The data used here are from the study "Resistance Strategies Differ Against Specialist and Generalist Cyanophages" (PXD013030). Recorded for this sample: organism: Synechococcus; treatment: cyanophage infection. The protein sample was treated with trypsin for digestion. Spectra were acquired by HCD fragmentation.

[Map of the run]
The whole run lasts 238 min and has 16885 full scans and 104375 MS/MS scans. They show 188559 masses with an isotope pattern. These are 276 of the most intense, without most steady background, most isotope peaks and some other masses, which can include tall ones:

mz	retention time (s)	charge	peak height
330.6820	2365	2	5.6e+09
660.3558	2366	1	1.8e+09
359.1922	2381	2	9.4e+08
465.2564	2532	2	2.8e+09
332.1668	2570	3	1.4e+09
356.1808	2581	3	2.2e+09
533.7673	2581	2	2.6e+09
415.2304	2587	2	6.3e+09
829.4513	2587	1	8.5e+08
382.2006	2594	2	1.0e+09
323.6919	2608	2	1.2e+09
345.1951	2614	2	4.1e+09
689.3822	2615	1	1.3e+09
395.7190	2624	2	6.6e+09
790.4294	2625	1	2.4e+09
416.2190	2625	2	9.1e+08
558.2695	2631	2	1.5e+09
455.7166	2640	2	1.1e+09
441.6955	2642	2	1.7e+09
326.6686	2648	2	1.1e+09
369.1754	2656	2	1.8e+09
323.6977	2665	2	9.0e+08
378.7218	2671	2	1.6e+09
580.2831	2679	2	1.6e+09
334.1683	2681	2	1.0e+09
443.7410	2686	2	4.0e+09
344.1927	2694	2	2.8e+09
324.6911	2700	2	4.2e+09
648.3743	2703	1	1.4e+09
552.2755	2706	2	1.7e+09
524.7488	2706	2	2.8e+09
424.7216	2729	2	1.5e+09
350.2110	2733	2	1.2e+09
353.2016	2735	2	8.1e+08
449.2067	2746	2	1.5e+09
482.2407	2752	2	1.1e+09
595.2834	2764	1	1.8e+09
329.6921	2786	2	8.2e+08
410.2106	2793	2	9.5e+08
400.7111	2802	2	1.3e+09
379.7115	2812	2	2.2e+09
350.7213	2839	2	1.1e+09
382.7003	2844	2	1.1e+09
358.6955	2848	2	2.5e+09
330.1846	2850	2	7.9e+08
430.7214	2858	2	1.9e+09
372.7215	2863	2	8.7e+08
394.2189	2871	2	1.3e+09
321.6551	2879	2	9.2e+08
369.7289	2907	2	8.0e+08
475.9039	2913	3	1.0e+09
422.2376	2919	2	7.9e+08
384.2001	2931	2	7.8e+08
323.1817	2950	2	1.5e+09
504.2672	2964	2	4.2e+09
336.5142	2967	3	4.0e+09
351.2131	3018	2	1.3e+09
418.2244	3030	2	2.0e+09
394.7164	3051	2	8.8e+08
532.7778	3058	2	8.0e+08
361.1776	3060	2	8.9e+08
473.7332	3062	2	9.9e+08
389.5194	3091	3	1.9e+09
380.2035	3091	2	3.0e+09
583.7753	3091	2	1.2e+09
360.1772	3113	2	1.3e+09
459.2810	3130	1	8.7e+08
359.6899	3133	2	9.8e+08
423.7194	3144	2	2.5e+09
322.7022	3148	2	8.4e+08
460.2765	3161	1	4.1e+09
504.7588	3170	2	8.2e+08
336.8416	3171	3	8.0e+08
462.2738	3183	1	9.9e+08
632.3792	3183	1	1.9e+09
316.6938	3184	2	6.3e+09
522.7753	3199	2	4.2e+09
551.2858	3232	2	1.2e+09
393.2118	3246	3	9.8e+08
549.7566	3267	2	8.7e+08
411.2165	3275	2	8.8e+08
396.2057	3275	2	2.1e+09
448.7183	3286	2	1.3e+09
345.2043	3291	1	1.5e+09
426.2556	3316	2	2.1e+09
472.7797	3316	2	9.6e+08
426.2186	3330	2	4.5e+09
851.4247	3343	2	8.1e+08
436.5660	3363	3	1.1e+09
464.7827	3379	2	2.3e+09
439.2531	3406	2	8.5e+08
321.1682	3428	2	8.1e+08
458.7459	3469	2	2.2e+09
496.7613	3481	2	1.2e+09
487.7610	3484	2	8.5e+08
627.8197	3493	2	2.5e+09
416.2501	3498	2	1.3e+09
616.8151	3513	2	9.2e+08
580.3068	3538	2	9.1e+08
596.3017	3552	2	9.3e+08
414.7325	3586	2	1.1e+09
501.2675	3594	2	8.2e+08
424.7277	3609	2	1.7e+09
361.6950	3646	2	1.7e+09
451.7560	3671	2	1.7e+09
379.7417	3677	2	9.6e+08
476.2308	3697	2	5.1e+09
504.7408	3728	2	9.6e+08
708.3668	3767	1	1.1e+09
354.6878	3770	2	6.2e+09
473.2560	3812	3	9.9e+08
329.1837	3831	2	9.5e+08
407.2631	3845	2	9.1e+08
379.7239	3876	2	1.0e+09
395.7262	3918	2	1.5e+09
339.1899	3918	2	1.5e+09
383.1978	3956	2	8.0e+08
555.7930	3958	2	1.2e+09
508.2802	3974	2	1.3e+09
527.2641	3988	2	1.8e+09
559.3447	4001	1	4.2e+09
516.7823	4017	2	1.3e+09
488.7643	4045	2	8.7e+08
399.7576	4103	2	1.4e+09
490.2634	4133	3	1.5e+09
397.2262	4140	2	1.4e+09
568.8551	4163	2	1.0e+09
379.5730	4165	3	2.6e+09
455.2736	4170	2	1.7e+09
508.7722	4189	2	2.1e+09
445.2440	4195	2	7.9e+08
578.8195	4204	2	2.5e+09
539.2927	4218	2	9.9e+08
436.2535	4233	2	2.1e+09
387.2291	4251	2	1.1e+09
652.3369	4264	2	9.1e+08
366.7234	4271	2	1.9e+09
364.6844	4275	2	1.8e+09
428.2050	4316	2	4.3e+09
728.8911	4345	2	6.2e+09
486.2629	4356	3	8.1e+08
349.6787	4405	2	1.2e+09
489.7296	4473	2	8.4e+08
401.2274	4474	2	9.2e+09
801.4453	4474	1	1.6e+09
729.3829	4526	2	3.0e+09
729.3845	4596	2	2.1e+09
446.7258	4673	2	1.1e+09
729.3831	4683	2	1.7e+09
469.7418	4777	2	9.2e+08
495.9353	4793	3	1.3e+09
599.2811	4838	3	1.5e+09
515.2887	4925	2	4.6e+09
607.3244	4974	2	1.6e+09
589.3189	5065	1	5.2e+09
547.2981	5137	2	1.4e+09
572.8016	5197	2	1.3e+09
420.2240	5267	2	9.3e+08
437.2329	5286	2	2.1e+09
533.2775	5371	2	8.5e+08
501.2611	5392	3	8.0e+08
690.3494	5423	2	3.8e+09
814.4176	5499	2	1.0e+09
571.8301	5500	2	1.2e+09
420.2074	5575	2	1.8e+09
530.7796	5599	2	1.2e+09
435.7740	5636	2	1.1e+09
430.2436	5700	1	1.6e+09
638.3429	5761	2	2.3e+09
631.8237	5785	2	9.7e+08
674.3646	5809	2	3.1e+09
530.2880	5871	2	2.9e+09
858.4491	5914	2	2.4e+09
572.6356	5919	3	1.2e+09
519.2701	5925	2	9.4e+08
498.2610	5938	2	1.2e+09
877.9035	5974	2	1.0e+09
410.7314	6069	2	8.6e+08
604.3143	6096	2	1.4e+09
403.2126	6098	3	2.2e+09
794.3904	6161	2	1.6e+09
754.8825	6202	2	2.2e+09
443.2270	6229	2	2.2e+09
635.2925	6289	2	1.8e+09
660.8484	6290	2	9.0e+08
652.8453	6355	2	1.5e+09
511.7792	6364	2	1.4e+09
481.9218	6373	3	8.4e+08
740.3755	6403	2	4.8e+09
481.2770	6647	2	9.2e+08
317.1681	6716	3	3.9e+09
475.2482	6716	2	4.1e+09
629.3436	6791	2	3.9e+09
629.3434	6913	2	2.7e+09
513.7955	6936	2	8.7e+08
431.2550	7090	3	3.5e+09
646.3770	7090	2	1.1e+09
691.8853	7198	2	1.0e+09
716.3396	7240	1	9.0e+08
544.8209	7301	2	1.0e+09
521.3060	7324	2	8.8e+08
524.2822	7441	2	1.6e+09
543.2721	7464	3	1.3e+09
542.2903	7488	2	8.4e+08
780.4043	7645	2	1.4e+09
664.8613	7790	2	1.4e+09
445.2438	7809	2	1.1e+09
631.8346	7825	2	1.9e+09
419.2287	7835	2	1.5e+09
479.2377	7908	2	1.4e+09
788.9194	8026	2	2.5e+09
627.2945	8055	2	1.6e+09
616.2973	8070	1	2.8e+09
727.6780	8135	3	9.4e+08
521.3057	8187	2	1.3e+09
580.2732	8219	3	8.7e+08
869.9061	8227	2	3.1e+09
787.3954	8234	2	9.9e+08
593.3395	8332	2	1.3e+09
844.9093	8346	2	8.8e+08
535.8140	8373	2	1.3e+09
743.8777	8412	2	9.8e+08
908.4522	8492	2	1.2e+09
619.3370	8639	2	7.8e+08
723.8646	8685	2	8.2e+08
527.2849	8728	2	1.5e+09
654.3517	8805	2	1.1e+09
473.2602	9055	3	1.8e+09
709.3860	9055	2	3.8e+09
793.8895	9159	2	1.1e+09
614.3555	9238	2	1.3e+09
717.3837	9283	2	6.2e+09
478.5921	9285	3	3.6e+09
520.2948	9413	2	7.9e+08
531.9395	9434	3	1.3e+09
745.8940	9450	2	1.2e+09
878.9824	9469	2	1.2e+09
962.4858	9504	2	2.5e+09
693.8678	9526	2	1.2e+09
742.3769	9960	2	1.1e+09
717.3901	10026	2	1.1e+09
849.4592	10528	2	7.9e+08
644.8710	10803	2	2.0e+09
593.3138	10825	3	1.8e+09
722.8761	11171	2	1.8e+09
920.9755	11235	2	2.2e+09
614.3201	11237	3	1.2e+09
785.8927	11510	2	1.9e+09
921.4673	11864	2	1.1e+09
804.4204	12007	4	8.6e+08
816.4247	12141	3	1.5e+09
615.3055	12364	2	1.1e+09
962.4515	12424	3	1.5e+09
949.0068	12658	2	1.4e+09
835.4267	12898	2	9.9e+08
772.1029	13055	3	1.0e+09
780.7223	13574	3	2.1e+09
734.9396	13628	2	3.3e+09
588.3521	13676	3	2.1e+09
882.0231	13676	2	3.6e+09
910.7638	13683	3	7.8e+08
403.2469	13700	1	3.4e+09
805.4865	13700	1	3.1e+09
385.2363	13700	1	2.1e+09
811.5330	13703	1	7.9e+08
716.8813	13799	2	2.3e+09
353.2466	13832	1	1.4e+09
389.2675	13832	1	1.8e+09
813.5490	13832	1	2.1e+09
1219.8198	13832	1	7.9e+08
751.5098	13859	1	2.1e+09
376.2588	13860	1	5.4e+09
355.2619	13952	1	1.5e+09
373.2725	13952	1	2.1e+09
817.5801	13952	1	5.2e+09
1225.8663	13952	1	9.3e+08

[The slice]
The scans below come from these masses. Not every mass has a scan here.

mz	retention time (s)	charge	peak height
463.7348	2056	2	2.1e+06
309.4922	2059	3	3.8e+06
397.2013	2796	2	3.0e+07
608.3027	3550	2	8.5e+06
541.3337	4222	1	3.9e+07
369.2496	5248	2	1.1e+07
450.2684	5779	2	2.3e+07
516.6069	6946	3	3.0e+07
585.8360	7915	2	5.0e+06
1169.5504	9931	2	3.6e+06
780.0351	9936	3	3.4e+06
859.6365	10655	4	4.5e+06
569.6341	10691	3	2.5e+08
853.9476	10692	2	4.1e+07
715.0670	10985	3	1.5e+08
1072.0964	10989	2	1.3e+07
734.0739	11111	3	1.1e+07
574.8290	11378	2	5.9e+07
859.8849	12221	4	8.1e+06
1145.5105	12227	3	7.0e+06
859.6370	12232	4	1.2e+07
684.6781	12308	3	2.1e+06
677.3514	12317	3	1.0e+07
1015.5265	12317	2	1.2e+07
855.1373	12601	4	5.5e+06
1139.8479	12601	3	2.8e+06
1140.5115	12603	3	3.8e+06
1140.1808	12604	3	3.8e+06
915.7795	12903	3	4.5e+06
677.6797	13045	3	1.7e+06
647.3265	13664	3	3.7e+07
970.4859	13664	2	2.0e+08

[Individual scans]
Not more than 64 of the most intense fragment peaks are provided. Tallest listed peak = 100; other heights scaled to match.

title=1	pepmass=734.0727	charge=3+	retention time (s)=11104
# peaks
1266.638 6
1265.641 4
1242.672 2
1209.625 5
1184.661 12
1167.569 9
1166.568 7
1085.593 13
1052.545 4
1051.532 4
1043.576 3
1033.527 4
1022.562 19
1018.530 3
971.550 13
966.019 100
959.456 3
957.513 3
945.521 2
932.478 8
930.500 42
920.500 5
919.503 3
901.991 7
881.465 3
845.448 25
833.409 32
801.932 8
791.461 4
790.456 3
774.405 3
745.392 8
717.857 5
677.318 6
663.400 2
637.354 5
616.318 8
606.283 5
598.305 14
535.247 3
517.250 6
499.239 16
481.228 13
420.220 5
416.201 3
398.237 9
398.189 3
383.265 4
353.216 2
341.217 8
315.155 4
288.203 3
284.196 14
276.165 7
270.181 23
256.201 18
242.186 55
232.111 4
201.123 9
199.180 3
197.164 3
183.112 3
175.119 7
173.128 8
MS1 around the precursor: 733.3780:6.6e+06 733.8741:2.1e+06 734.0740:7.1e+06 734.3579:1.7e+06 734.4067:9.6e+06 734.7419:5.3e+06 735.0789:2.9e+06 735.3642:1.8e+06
Explained peaks:
- y18++, 966.019
- a2, 242.186
- y17++, 930.500
- y15++, 845.448
- b2, 270.181
- y19++, 1022.562
- internal LS, 201.123
- b4, 398.237
- internal LS-CO, 173.128
- b3, 341.217
- y14++, 801.932
- y13++, 745.392
- y16++, 901.991
- y2, 276.165
- y1, 175.119
- y6-NH3, 677.318
- y11++, 637.354
- internal LS-H2O, 183.112
- y18-NH3++, 957.513
- y9, 1018.530
Best candidate: [+57.0215]-VLAGLSISEVRPINFAAETR
Probability correct: 0.75

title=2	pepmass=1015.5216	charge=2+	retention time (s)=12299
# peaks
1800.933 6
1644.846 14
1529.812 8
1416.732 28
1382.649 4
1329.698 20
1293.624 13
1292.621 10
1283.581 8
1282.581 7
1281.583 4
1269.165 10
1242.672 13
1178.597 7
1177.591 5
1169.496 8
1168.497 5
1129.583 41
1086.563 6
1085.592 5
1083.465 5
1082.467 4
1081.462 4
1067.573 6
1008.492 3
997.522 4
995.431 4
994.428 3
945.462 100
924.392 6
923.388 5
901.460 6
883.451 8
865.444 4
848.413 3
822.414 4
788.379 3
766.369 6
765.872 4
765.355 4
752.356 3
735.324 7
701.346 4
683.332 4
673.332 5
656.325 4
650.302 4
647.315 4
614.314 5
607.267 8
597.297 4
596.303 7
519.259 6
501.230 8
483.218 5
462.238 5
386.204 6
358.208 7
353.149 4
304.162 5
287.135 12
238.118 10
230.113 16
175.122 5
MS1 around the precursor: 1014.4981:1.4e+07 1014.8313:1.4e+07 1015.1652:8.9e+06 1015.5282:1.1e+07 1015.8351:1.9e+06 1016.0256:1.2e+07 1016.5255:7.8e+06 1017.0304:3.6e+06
Explained peaks:
- y8, 945.462
- y10, 1129.583
- y13, 1416.732
- y12, 1329.698
- b2, 230.113
- y15, 1644.846
- y11, 1242.672
- b3, 287.135
- b9-H2O, 883.451
- y5, 607.267
- b5, 501.230
- y14, 1529.812
- y6, 735.324
- b6-H2O, 596.303
- a4, 358.208
- b4, 386.204
- b11-H2O, 1067.573
- b9, 901.460
- y17, 1800.933
- b5-H2O, 483.218
- y1, 175.122
- b11, 1085.592
- y2, 304.162
- b6, 614.314
- b7, 701.346
- b7-H2O, 683.332
- b10-NH3, 997.522
- b8, 788.379
- y7, 848.413
Best candidate: TQGVDLSSLLAPIQSSEER
Probability correct: 0.99

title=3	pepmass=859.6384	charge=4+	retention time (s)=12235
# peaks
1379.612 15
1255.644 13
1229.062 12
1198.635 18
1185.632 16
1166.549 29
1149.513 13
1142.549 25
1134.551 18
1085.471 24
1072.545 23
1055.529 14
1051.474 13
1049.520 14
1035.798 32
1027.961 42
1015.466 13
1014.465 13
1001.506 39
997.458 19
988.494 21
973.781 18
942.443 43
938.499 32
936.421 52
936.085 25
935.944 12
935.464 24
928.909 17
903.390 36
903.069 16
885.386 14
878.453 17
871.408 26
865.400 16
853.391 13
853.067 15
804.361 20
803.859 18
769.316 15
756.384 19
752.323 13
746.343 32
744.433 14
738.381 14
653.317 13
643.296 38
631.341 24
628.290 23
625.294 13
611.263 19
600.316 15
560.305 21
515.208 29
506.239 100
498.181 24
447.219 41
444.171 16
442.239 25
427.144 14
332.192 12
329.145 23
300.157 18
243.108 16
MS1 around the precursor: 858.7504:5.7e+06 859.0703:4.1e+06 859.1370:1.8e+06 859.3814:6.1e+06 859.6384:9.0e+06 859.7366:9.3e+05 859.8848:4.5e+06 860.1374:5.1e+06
Explained peaks:
- y4, 506.239
- y24+++ 13C, 936.421
- y8, 942.443
- y18++, 1027.961
- y5, 643.296
- y13++, 746.343
- y27+++, 1035.798
- b5, 515.208
- y7, 871.408
- y4-CH4SO, 442.239
- y10, 1142.549
- y24+++, 936.085
- b5-NH3, 498.181
- y19++, 1085.471
- b3, 329.145
- b6, 628.290
- y14++ 13C, 804.361
- b6-NH3, 611.263
- y6, 756.384
- y26+++, 997.458
- y14++, 803.859
- internal DAL, 300.157
- y25+++, 973.781
- y16++, 928.909
- y8-CH4SO, 878.453
- b4, 444.171
- y23+++, 903.069
- b12, 1379.612
- y15++, 885.386
- y6-H2O, 738.381
- b4-NH3, 427.144
- y9, 1055.529
- y5-H2O, 625.294
- y7-H2O, 853.391
- y20++, 1149.513
- y11++, 653.317
Best candidate: DNVDALVDYMKDPTSYDGEYSIADLHPSM[+15.9949]R with an M+2 precursor
Probability correct: 0.95
Close rivals: DNVDALVDYMKDPTSYDGEYSIADLHP[+15.9949]SMR with an M+2 precursor (prob. 0.05)
These differ only in where the modification sits.

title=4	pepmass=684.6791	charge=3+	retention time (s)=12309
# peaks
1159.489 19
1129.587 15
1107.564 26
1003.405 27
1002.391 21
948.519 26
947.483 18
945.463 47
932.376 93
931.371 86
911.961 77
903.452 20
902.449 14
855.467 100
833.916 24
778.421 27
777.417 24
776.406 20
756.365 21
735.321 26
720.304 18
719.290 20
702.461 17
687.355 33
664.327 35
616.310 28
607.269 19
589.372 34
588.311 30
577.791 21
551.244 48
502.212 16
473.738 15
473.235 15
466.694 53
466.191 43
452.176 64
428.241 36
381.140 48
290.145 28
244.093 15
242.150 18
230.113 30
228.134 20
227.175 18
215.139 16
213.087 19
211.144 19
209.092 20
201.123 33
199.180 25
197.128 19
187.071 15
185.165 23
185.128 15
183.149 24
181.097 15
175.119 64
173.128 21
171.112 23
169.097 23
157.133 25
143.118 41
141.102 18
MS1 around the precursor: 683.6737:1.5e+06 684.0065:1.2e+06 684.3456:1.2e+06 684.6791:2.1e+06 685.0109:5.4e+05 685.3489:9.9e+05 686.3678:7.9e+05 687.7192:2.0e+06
Explained peaks:
- y17++, 911.961
- y1, 175.119
- y8, 945.463
- b2, 230.113
- y6, 735.321
- b11, 1107.564
- y15++, 833.916
- y17-NH3++, 903.452
- b2-NH3, 213.087
- y5, 607.269
- y8++ 13C, 473.738
- y10, 1129.587
- y8++, 473.235
Best candidate: TQGVDLSSLLAPIQSSEER and a sodium ion in place of a proton (+21.982 Da), position not fixed by the fragments
Probability correct: 0.40

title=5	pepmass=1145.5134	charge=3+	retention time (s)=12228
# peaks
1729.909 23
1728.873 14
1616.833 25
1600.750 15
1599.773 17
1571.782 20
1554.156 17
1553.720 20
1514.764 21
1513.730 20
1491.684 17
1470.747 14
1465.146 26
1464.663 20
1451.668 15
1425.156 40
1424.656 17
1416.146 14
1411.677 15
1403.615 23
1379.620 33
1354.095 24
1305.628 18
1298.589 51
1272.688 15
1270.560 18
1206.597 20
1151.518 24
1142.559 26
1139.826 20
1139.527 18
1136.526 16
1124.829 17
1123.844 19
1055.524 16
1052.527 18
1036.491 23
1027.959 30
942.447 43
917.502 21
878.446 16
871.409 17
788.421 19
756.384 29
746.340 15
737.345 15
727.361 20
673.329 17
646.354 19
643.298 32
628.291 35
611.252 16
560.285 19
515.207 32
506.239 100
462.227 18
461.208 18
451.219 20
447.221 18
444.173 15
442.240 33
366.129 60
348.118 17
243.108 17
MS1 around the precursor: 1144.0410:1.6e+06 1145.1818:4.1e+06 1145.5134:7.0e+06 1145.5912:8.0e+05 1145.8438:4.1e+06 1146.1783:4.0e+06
Explained peaks:
- y4, 506.239
- internal SYD, 366.129
- y8, 942.447
- b6, 628.291
- b12, 1379.620
- y4-CH4SO, 442.240
- b5, 515.207
- y5, 643.298
- y18++, 1027.959
- y6, 756.384
- y10, 1142.559
- y23++, 1354.095
- y24++, 1403.615
- b26++, 1464.663
- b7, 727.361
- p-CH4SO+++, 1123.844
- y11, 1305.628
- internal SYD-H2O, 348.118
- y13, 1491.684
- y7, 871.409
- y8-CH4SO, 878.446
- y9, 1055.524
- y25-NH3++, 1451.668
- y13++, 746.340
- b4, 444.173
- y13-H2O++, 737.345
Best candidate: DNVDALVDYMKDPTSYDGEYSIADLHPSM[+15.9949]R with an M+1 precursor
Probability correct: 0.85
Close rivals: DNVDALVDYMKDPTSYDGEYSIADLHP[+15.9949]SMR with an M+1 precursor (prob. 0.05)
These differ only in where the modification sits.

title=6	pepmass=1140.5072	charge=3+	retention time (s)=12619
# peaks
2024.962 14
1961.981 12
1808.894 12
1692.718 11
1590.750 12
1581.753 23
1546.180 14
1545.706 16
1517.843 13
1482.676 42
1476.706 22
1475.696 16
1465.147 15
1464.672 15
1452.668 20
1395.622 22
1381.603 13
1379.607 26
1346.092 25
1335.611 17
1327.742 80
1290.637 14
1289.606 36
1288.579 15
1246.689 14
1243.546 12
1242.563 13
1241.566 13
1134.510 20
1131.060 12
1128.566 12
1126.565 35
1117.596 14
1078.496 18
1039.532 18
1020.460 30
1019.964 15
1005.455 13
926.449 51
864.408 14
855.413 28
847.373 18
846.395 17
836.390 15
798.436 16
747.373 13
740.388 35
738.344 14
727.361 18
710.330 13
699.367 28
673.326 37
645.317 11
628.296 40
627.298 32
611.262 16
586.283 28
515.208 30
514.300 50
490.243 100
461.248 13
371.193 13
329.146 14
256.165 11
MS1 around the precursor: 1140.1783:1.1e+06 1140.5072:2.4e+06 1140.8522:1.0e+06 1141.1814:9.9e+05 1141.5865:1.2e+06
Explained peaks:
- y4, 490.243
- y8, 926.449
- b6, 628.296
- y10, 1126.565
- y6, 740.388
- y5, 627.298
- b5, 515.208
- y18++ 13C, 1020.460
- a7, 699.367
- y7, 855.413
- b12, 1379.607
- y23++, 1346.092
- y13 13C, 1476.706
- y24++, 1395.622
- b7, 727.361
- y9, 1039.532
- y13, 1475.696
- b6-NH3, 611.262
- y18++, 1019.964
- y22++, 1288.579
- b3, 329.146
- y13++, 738.344
- b7-NH3, 710.330
- b9, 1005.455
- y11++, 645.317
Best candidate: DNVDALVDYMKDPTSYDGEYSIADLHPSMR with an M+2 precursor
Probability correct: 0.90

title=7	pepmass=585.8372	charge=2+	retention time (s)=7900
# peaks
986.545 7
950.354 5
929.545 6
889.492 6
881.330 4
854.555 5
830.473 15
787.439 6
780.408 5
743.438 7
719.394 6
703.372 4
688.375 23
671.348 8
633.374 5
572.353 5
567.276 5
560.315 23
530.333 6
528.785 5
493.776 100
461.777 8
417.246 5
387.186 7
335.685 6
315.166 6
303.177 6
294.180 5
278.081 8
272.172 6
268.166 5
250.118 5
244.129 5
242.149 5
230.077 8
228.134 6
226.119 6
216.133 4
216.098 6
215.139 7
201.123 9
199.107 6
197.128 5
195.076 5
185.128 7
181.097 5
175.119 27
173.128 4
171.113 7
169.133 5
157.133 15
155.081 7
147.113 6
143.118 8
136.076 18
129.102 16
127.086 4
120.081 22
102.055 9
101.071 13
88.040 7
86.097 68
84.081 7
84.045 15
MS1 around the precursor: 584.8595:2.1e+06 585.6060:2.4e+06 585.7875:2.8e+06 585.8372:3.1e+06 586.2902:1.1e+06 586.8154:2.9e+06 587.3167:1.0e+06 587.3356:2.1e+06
Explained peaks:
- y9++, 493.776
- imm L/I, 86.097
- y1, 175.119
- a2, 157.133
- imm Q-NH3, 84.045
- imm Q, 101.071
- y9-CH4SO++, 461.777
- b2, 185.128
- y9, 986.545
- y2, 303.177
- y8, 889.492
- y5, 572.353
- internal LPG, 268.166
Best candidate: ALPGLM[+15.9949]AVVQR
Probability correct: 0.99
Likely co-fragmented peptide: FPSASDM[+15.9949]ESVQGSIQR, charge 3, m/z 585.60; its peaks: y5 560.315, y6 688.375, y7 787.439, b8 881.330

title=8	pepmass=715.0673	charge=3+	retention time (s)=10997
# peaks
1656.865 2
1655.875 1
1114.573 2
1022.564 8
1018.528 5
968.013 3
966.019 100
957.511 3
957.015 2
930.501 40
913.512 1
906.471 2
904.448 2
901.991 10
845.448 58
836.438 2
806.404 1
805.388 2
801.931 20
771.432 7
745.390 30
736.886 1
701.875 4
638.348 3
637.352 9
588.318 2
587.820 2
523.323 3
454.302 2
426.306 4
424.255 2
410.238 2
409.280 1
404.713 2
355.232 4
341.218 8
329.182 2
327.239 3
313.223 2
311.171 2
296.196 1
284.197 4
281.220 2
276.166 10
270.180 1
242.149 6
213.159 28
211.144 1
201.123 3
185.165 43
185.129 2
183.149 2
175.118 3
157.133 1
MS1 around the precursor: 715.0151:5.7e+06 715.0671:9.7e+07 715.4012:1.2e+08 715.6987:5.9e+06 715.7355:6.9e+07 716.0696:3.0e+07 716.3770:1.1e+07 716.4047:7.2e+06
Explained peaks:
- y18++, 966.019
- y15++, 845.448
- a2, 185.165
- y17++, 930.501
- y13++, 745.390
- b2, 213.159
- y14++, 801.931
- y2, 276.166
- y16++, 901.991
- y11++, 637.352
- b4, 341.218
- y19++, 1022.564
- internal LAG, 242.149
- y9, 1018.528
- a5, 426.306
- y12++, 701.875
- b3, 284.197
- internal LAGL, 355.232
- y18-NH3++, 957.511
- internal LS, 201.123
- b6-H2O, 523.323
- y1, 175.118
- y18-H2O++, 957.015
- internal PI-CO, 183.149
- a4, 313.223
- y8-NH3, 904.448
- internal LA, 185.129
- b5, 454.302
- y10++ 13C, 588.318
- y10++, 587.820
- y15-H2O++, 836.438
- internal AGLS, 329.182
- internal PI, 211.144
- internal LA-CO, 157.133
Best candidate: VLAGLSISEVRPINFAAETR
Probability correct: 0.99

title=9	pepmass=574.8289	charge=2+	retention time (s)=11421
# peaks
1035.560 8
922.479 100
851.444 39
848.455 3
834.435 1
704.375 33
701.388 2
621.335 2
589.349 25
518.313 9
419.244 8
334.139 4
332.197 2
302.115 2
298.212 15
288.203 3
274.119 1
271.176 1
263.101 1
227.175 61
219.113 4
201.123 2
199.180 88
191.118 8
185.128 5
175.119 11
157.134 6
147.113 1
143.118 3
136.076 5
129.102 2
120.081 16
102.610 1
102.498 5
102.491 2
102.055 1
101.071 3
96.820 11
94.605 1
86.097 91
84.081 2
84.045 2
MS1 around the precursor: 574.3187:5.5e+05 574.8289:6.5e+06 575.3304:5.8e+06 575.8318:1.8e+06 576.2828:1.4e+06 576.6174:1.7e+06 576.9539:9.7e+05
Explained peaks:
- y8, 922.479
- imm L/I, 86.097
- a2, 199.180
- b2, 227.175
- y7, 851.444
- y6, 704.375
- y5, 589.349
- imm F, 120.081
- b3, 298.212
- y1, 175.119
- y4, 518.313
- y3, 419.244
- internal AF-CO, 191.118
- y9, 1035.560
- internal LA-CO, 157.134
- internal LA, 185.128
- internal AF, 219.113
- internal AFD, 334.139
- y2, 288.203
- internal LAF, 332.197
- internal FD, 263.101
- y2-NH3, 271.176
Best candidate: LLAFDAVMLR
Probability correct: 0.99

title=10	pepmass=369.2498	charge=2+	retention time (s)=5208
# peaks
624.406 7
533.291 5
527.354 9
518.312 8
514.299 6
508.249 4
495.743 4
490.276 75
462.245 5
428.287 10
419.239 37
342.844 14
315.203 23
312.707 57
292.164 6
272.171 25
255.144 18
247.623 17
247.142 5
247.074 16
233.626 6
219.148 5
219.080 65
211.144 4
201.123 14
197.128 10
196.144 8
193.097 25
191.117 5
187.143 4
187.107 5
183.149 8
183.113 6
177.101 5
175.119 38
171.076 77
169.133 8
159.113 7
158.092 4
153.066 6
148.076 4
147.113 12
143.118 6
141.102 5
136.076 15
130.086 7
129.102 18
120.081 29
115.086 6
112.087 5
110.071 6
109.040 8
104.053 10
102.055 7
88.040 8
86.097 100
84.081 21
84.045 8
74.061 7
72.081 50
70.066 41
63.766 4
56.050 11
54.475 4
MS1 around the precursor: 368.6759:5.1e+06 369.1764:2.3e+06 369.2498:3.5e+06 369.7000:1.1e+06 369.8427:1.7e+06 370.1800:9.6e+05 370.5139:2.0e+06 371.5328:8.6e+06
Explained peaks:
- imm L/I, 86.097
- y6++, 312.707
- imm V, 72.081
- imm P, 70.066
- y3, 315.203
- imm K-NH3, 84.081
- y1-H2O, 129.102
- y2-NH3, 201.123
- y1, 147.113
- y4, 428.287
- y5, 527.354
- a2, 183.149
- y1-NH3, 130.086
- y6, 624.406
- b2, 211.144
Best candidate: LPVLPAK
Probability correct: 0.95

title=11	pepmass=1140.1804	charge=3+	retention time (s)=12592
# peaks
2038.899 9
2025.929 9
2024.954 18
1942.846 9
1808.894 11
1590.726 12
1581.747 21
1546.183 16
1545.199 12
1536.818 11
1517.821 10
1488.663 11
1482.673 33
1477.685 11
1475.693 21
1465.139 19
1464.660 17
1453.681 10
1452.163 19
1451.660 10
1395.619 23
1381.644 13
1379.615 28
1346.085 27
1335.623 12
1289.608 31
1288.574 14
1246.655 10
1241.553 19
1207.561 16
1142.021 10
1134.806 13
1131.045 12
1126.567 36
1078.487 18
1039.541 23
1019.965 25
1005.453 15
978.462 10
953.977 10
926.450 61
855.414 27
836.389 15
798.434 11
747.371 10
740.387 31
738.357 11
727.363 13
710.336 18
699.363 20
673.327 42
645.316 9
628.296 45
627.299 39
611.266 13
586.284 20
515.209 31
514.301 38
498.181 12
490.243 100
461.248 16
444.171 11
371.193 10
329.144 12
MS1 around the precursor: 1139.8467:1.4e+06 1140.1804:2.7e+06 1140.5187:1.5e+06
Explained peaks:
- y4, 490.243
- y8, 926.450
- b6, 628.296
- y5, 627.299
- y10, 1126.567
- b5, 515.209
- y6, 740.387
- b12, 1379.615
- y23++, 1346.085
- y7, 855.414
- y18++, 1019.965
- y24++, 1395.619
- y9, 1039.541
- y13, 1475.693
- a7, 699.363
- y25++, 1452.163
- b7-NH3, 710.336
- b26++, 1464.660
- b9, 1005.453
- y22++, 1288.574
- b7, 727.363
- b6-NH3, 611.266
- y27++, 1545.199
- y14, 1590.726
- b3, 329.144
- b5-NH3, 498.181
- y13++, 738.357
- b4, 444.171
- y11++, 645.316
- y18, 2038.899
- b17, 1942.846
Best candidate: DNVDALVDYMKDPTSYDGEYSIADLHPSMR with an M+1 precursor
Probability correct: 0.99

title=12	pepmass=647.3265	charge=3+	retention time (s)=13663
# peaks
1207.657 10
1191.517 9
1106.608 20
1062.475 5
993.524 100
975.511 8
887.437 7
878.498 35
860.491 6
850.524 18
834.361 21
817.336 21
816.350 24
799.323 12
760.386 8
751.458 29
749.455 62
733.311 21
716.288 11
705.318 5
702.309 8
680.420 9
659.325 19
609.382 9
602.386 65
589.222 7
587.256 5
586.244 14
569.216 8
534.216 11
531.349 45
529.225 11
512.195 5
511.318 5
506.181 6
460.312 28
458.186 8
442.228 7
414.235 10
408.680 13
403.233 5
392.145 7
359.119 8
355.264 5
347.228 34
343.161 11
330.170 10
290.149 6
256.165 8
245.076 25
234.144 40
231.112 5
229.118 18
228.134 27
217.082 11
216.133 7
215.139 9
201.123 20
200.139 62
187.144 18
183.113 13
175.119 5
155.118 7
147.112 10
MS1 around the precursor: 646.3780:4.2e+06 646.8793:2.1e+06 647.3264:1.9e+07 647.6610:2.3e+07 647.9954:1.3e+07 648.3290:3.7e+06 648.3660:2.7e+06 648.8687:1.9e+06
Explained peaks:
- y9, 993.524
- y6, 602.386
- y7, 749.455
- a2, 200.139
- y5, 531.349
- y2, 234.144
- y8, 878.498
- y3, 347.228
- y4, 460.312
- b2, 228.134
- internal DE, 245.076
- b8-H2O, 816.350
- b8, 834.361
- b8-NH3, 817.336
- b7, 733.311
- internal LS, 201.123
- y10, 1106.608
- internal LD, 229.118
- internal TI-CO, 187.144
- b6, 586.244
- internal LS-H2O, 183.113
- b7-NH3, 716.288
- b3, 343.161
- internal DE-CO, 217.082
- b5, 529.225
- y11, 1207.657
- y1, 147.112
- b11, 1191.517
- internal TI, 215.139
- b4, 458.186
- y9-H2O, 975.511
- internal DDAG, 359.119
- internal AAL, 256.165
- b6-NH3, 569.216
- y2-H2O, 216.133
- internal DEF, 392.145
- y8-H2O, 860.491
- internal FAA, 290.149
- b10, 1062.475
- internal FAAL, 403.233
- a7, 705.318
- b5-NH3, 512.195
Best candidate: NLDDAGFTIDEFAALLSK
Probability correct: 0.99

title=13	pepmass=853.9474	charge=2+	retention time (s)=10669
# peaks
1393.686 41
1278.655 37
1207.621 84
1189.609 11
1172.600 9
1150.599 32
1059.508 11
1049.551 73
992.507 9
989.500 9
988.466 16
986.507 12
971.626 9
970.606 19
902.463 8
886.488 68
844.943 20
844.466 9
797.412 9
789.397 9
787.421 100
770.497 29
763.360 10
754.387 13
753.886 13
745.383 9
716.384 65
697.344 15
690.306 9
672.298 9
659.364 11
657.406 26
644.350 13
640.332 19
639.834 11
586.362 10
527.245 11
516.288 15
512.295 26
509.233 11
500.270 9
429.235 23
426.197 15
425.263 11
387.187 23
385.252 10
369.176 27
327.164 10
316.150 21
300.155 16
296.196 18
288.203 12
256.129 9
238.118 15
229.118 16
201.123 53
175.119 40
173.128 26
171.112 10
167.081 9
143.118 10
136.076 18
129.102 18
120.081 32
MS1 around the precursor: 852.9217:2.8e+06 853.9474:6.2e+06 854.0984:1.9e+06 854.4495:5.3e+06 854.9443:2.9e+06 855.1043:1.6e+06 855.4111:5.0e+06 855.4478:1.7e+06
Explained peaks:
- y7, 787.421
- y11, 1207.621
- y9, 1049.551
- y8, 886.488
- y6, 716.384
- b2, 201.123
- y13, 1393.686
- y1, 175.119
- y12, 1278.655
- y10, 1150.599
- imm F, 120.081
- y4, 512.295
- a2, 173.128
- internal SIDA, 387.187
- b4, 429.235
- internal SID, 316.150
- p-H2O++, 844.943
- b7-H2O, 640.332
- imm Y, 136.076
- b3-H2O, 296.196
- internal ID, 229.118
- internal IDA, 300.155
- y13++, 697.344
- y14++ 13C, 754.387
- y14++, 753.886
- y2, 288.203
- y11-H2O, 1189.609
- y3, 425.263
- y5, 659.364
- y12++, 639.834
- internal VA, 171.112
- internal VA-CO, 143.118
- b5, 500.270
- b9-H2O, 902.463
Best candidate: LSIDAGTYVAGFSHLR
Probability correct: 0.99

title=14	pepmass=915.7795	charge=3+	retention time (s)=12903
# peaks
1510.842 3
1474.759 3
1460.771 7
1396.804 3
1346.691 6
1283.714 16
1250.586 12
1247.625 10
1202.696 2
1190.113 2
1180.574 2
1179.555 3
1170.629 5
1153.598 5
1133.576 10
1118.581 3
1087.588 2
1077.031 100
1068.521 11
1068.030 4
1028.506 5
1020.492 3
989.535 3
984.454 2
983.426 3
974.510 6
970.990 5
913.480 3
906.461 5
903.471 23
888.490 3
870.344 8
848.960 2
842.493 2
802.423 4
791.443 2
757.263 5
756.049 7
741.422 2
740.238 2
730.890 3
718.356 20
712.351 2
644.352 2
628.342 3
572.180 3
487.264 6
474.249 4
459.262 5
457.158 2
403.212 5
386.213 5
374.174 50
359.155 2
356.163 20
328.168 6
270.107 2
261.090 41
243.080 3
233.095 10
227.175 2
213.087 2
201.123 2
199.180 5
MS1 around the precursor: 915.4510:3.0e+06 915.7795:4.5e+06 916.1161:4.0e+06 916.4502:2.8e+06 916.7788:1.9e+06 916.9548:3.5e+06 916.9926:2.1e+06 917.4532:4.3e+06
Explained peaks: -
Best candidate: no reliable match

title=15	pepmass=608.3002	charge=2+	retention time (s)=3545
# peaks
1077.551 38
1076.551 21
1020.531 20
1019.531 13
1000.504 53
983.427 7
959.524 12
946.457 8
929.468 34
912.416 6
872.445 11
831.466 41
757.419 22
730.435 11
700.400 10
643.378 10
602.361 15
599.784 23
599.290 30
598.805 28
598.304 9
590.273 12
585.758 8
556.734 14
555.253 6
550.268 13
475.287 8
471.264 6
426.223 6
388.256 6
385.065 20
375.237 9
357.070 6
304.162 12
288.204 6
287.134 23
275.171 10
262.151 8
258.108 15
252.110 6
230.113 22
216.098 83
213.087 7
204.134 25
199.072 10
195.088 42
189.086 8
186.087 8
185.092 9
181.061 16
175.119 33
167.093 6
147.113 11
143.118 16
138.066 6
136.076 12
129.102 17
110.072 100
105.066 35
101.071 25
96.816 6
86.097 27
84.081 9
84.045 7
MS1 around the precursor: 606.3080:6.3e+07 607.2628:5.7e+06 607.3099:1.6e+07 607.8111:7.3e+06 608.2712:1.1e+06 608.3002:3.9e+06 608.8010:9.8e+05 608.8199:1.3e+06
Explained peaks:
- b2, 216.098
- y12, 1000.504
- y11, 929.468
- p-H2O++, 599.290
- imm L/I, 86.097
- imm Q, 101.071
- y2, 204.134
- p-NH3++, 599.784
- b3, 287.134
- y9, 757.419
- y1-H2O, 129.102
- y10, 872.445
- y1, 147.113
- y8, 700.400
- y3, 275.171
- b2-NH3, 199.072
- y7, 643.378
- imm K-NH3, 84.081
- y5, 475.287
- imm Q-NH3, 84.045
- y4, 388.256
Best candidate: SQAGDGGPASLAGK
Probability correct: 0.99

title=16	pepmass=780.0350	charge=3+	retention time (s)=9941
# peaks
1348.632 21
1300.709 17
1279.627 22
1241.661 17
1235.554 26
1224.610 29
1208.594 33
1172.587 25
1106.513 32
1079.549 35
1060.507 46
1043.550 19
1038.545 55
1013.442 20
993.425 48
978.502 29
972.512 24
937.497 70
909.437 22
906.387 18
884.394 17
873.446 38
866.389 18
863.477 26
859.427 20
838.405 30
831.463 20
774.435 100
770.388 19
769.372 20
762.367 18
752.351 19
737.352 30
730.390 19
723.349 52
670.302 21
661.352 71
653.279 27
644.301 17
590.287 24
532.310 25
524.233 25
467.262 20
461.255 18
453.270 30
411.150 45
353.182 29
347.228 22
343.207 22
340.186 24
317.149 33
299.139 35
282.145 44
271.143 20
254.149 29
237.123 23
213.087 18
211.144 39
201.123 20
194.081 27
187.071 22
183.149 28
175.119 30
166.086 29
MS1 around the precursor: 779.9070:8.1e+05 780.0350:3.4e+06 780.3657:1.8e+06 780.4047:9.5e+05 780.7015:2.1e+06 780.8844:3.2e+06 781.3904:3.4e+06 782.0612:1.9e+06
Explained peaks:
- y7, 774.435
- y6, 661.352
- y8, 937.497
- y9, 1038.545
- b4-NH3, 411.150
- y20+++, 737.352
- y11, 1224.610
- b6-NH3, 653.279
- y5, 532.310
- b5-NH3, 524.233
- y3, 347.228
- b6, 670.302
- b7, 769.372
- b9, 1013.442
- y4-NH3++, 201.123
- b7-NH3, 752.351
- b8-H2O, 866.389
- b8, 884.394
Best candidate: QPSDLEVDETGETYLENASLK
Probability correct: 0.99
Likely co-fragmented peptide: M[+15.9949]LQEAVDALIDNGR, charge 2, m/z 780.89; its peaks: y1 175.119, y8 873.446, y9 972.512, y10 1043.550, y11 1172.587

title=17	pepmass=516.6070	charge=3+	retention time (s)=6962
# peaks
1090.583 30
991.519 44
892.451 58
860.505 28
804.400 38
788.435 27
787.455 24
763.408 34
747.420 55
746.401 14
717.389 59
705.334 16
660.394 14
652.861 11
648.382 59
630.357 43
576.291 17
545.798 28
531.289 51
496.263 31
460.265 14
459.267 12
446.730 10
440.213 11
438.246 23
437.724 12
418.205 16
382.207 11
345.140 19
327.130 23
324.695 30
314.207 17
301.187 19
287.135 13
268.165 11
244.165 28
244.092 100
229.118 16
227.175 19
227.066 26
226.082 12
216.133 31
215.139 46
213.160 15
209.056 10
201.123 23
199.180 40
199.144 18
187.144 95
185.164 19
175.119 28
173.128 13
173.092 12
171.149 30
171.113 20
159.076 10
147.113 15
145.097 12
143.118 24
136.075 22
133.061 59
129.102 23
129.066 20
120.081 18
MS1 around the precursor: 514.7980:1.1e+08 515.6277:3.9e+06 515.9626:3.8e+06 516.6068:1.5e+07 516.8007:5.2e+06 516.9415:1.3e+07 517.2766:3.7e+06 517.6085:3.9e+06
Explained peaks:
- b2, 244.092
- y6, 648.382
- y8, 892.451
- y9, 991.519
- y7, 763.408
- y9++, 496.263
- y10, 1090.583
- y6++, 324.695
- y10++, 545.798
- y2, 244.165
- b2-NH3, 227.066
- b3-H2O, 327.130
- y1-H2O, 129.102
- y4, 438.246
- y3, 301.187
- b3, 345.140
- internal TIV, 314.207
- y1, 147.113
- y8-H2O++, 437.724
- b2-H2O, 226.082
- y7++, 382.207
- y12++, 652.861
- b4-H2O, 440.213
- y8++, 446.730
Best candidate: DQTIVVEDPIHGPK
Probability correct: 0.99

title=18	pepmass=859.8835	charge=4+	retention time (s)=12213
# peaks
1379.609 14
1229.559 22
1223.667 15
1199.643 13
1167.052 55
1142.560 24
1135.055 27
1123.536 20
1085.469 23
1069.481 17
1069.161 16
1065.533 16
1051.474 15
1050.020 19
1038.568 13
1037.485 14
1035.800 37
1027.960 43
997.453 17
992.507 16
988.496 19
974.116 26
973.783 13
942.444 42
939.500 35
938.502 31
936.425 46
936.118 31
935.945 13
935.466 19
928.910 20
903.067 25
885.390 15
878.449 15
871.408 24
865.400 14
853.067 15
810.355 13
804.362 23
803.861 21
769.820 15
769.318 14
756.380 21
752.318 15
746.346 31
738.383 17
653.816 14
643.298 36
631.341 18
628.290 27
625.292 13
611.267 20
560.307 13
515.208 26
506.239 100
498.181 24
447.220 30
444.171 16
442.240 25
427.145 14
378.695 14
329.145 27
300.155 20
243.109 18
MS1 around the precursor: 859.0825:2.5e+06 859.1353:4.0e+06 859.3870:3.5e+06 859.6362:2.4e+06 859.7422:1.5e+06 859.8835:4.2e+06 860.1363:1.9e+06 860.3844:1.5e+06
Explained peaks:
- y4, 506.239
- y18++, 1027.960
- y8, 942.444
- y27+++, 1035.800
- y5, 643.298
- y13++, 746.346
- b6, 628.290
- b3, 329.145
- y25+++ 13C, 974.116
- b5, 515.208
- y4-CH4SO, 442.240
- y23+++, 903.067
- b5-NH3, 498.181
- y7, 871.408
- y10, 1142.560
- y19++, 1085.469
- y14++ 13C, 804.362
- y6, 756.380
- y14++, 803.861
- y16++, 928.910
- b6-NH3, 611.267
- internal DAL, 300.155
- y26+++, 997.453
- b4, 444.171
- y15++, 885.390
- y8-CH4SO, 878.449
- b12, 1379.609
- b4-NH3, 427.145
- y6++, 378.695
- y25+++, 973.783
- y21+++, 810.355
- y5-H2O, 625.292
Best candidate: DNVDALVDYMKDPTSYDGEYSIADLHPSM[+15.9949]R with an M+3 precursor
Probability correct: 0.95
Close rivals: DNVDALVDYMKDPTSYDGEYSIADLHP[+15.9949]SMR with an M+3 precursor (prob. 0.05)
These differ only in where the modification sits.

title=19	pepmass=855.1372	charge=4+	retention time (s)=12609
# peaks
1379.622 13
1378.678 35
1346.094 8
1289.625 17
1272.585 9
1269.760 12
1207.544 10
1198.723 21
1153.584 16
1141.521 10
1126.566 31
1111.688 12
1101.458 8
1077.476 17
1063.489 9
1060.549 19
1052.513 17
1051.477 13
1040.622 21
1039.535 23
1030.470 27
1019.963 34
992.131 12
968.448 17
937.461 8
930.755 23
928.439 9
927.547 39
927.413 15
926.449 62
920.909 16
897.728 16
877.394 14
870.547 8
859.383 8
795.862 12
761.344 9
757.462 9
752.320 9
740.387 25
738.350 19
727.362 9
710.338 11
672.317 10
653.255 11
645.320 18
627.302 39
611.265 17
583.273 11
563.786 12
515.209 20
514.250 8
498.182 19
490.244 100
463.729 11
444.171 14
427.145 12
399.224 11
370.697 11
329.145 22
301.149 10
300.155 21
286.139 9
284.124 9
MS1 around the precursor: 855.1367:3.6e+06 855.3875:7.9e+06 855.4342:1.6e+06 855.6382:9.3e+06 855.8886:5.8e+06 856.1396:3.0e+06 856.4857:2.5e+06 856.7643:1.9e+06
Explained peaks:
- y4, 490.244
- y8, 926.449
- y5, 627.302
- y18++, 1019.963
- y10, 1126.566
- y27+++, 1030.470
- y6, 740.387
- y9, 1039.535
- y24+++, 930.755
- b3, 329.145
- internal DAL, 300.155
- b5, 515.209
- y13++, 738.350
- b5-NH3, 498.182
- y11++, 645.320
- y11, 1289.625
- y25+++, 968.448
- b6-NH3, 611.265
- y19++, 1077.476
- y23+++, 897.728
- y16++, 920.909
- b4, 444.171
- y15++, 877.394
- b12, 1379.622
- b4-NH3, 427.145
- y14++, 795.862
- y10++, 563.786
- y26+++, 992.131
- b7-NH3, 710.338
- y6++, 370.697
- y8++, 463.729
- internal VDAL, 399.224
- y20++, 1141.521
- a3, 301.149
- y20+++, 761.344
- internal VDA, 286.139
- y28+++, 1063.489
- b7, 727.362
- y22+++, 859.383
- y23++, 1346.094
Best candidate: DNVDALVDYMKDPTSYDGEYSIADLHPSMR
Probability correct: 0.99

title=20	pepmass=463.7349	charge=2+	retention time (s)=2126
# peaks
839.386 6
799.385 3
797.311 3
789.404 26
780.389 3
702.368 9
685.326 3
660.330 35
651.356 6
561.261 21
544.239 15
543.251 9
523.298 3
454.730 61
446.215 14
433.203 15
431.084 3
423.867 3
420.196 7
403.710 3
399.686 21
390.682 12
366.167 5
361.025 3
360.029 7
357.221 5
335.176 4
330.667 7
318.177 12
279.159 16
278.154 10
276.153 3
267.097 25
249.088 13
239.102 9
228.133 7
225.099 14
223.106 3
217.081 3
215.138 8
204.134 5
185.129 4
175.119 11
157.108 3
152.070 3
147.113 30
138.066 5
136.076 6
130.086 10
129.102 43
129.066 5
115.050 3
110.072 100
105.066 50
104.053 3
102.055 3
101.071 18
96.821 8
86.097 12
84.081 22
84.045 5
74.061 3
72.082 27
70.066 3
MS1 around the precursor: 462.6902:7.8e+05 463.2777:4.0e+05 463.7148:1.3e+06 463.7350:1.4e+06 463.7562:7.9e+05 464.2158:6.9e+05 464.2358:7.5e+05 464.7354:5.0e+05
Explained peaks:
- imm H, 110.072
- p-H2O++, 454.730
- y1-H2O, 129.102
- y1, 147.113
- y8, 789.404
- imm K-NH3, 84.081
- b2, 225.099
- b8++, 390.682
- y1-NH3, 130.086
- y2, 278.154
- y7, 702.368
- y3, 335.176
- imm P, 70.066
- imm M, 104.053
Best candidate: HSGRPGGMK
Probability correct: 0.99

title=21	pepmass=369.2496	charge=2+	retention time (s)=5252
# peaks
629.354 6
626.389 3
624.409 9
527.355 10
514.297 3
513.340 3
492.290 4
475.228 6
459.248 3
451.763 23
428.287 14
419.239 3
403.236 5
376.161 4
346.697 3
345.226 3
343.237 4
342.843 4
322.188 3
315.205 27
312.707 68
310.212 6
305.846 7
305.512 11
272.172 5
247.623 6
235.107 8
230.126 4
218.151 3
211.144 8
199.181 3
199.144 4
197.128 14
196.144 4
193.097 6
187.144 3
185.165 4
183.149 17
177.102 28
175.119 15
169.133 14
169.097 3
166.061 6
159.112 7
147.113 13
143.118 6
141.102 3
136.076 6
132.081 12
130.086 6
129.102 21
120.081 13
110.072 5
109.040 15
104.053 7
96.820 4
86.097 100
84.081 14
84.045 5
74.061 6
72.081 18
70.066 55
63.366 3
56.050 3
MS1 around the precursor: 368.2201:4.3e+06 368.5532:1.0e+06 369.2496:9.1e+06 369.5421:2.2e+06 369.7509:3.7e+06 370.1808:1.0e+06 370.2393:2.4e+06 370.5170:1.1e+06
Same precursor as scan 10. Recurring here: that scan's b2, y1, y3, y4, y5, y6 and y6++.
Explained peaks:
- imm L/I, 86.097
- y6++, 312.707
- imm P, 70.066
- y3, 315.205
- y1-H2O, 129.102
- imm V, 72.081
- a2, 183.149
- internal PV-CO, 169.133
- imm K-NH3, 84.081
- y4, 428.287
- internal PV, 197.128
- y1, 147.113
- y5, 527.355
- y6, 624.409
- b2, 211.144
- y1-NH3, 130.086
- b3, 310.212
- internal PA, 169.097
- internal PA-CO, 141.102
- y2, 218.151
Best candidate: LPVLPAK
Probability correct: 0.99

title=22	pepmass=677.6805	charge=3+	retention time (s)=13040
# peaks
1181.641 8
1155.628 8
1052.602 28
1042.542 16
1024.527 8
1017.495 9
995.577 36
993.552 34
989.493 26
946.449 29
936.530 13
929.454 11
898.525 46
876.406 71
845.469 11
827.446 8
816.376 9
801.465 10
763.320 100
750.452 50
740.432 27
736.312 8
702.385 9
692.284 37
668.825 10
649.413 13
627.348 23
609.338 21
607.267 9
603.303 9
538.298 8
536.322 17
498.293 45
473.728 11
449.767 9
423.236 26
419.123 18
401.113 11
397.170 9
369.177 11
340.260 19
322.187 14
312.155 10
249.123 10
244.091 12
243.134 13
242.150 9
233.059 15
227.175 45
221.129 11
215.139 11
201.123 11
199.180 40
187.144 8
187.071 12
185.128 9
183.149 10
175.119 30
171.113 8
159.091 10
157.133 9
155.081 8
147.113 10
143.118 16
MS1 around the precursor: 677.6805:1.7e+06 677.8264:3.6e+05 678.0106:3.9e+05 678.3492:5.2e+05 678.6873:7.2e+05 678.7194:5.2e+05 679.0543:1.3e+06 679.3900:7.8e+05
Relative to scan 2, the neutral mass is about 0.99 Da heavier. The peaks in common include scan 2's y1 and y5. Moved by the same mass: scan 2's y6 to 736.312, y8 to 946.449.
Explained peaks:
- y1, 175.119
- y8, 946.449
- b4-NH3, 369.177
- y8++, 473.728
- y5, 607.267
- y9, 1017.495
- y6, 736.312
Best candidate: TQGVDLSSLLAPIQ[+0.9840]SSEER
Probability correct: 0.55

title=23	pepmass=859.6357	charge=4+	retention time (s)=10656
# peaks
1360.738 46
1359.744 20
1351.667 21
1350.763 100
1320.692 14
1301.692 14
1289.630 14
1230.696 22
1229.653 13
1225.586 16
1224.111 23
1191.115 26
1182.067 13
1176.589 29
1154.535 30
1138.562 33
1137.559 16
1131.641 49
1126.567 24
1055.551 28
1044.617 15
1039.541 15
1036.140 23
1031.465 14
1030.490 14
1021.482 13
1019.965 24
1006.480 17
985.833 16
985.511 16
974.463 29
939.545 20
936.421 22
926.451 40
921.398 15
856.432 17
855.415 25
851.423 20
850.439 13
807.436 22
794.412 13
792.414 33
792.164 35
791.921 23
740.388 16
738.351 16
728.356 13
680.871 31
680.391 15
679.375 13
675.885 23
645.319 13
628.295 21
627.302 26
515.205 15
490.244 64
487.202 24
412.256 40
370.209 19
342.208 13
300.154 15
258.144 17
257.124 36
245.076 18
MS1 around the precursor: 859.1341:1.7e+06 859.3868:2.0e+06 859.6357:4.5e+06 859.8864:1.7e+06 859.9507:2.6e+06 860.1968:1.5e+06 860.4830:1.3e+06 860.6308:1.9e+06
Explained peaks:
- y4, 490.244
- y8, 926.451
- y5, 627.302
- y7, 855.415
- y10, 1126.567
- y18++, 1019.965
- b6, 628.295
- y6, 740.388
- y13++, 738.351
- internal DAL, 300.154
- b5, 515.205
- y9, 1039.541
- y11, 1289.630
- y11++, 645.319
Best candidate: DNVDALVDYM[+15.9949]KDPTSYDGEYSIADLHPSMR with an M+2 precursor
Probability correct: 0.90

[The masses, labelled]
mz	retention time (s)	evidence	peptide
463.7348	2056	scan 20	HSGRPGGMK
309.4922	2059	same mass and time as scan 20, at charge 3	HSGRPGGMK
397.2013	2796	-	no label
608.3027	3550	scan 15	SQAGDGGPASLAGK
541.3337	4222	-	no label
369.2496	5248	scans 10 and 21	LPVLPAK
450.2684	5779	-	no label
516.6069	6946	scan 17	DQTIVVEDPIHGPK
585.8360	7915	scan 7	ALPGLM[+15.9949]AVVQR
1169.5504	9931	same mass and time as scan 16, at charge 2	QPSDLEVDETGETYLENASLK
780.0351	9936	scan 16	QPSDLEVDETGETYLENASLK
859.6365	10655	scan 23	DNVDALVDYM[+15.9949]KDPTSYDGEYSIADLHPSMR with an M+2 precursor
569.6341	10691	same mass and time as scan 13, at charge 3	LSIDAGTYVAGFSHLR
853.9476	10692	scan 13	LSIDAGTYVAGFSHLR
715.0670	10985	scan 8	VLAGLSISEVRPINFAAETR
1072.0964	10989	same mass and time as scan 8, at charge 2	VLAGLSISEVRPINFAAETR
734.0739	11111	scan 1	[+57.0215]-VLAGLSISEVRPINFAAETR (uncertain)
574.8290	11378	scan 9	LLAFDAVMLR
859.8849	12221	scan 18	DNVDALVDYMKDPTSYDGEYSIADLHPSM[+15.9949]R with an M+3 precursor (site uncertain)
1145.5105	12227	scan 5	DNVDALVDYMKDPTSYDGEYSIADLHPSM[+15.9949]R with an M+1 precursor (site uncertain)
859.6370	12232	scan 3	DNVDALVDYMKDPTSYDGEYSIADLHPSM[+15.9949]R with an M+2 precursor (site uncertain)
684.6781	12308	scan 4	TQGVDLSSLLAPIQSSEER and a sodium ion in place of a proton (+21.982 Da), position not fixed by the fragments (only a guess)
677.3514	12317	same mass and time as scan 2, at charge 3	TQGVDLSSLLAPIQSSEER
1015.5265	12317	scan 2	TQGVDLSSLLAPIQSSEER
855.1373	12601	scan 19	DNVDALVDYMKDPTSYDGEYSIADLHPSMR
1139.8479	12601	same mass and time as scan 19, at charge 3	DNVDALVDYMKDPTSYDGEYSIADLHPSMR
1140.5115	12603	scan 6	DNVDALVDYMKDPTSYDGEYSIADLHPSMR with an M+2 precursor
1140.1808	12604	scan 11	DNVDALVDYMKDPTSYDGEYSIADLHPSMR with an M+1 precursor
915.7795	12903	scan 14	no label
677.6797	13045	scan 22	TQGVDLSSLLAPIQ[+0.9840]SSEER (uncertain)
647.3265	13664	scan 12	NLDDAGFTIDEFAALLSK
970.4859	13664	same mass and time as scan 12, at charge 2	NLDDAGFTIDEFAALLSK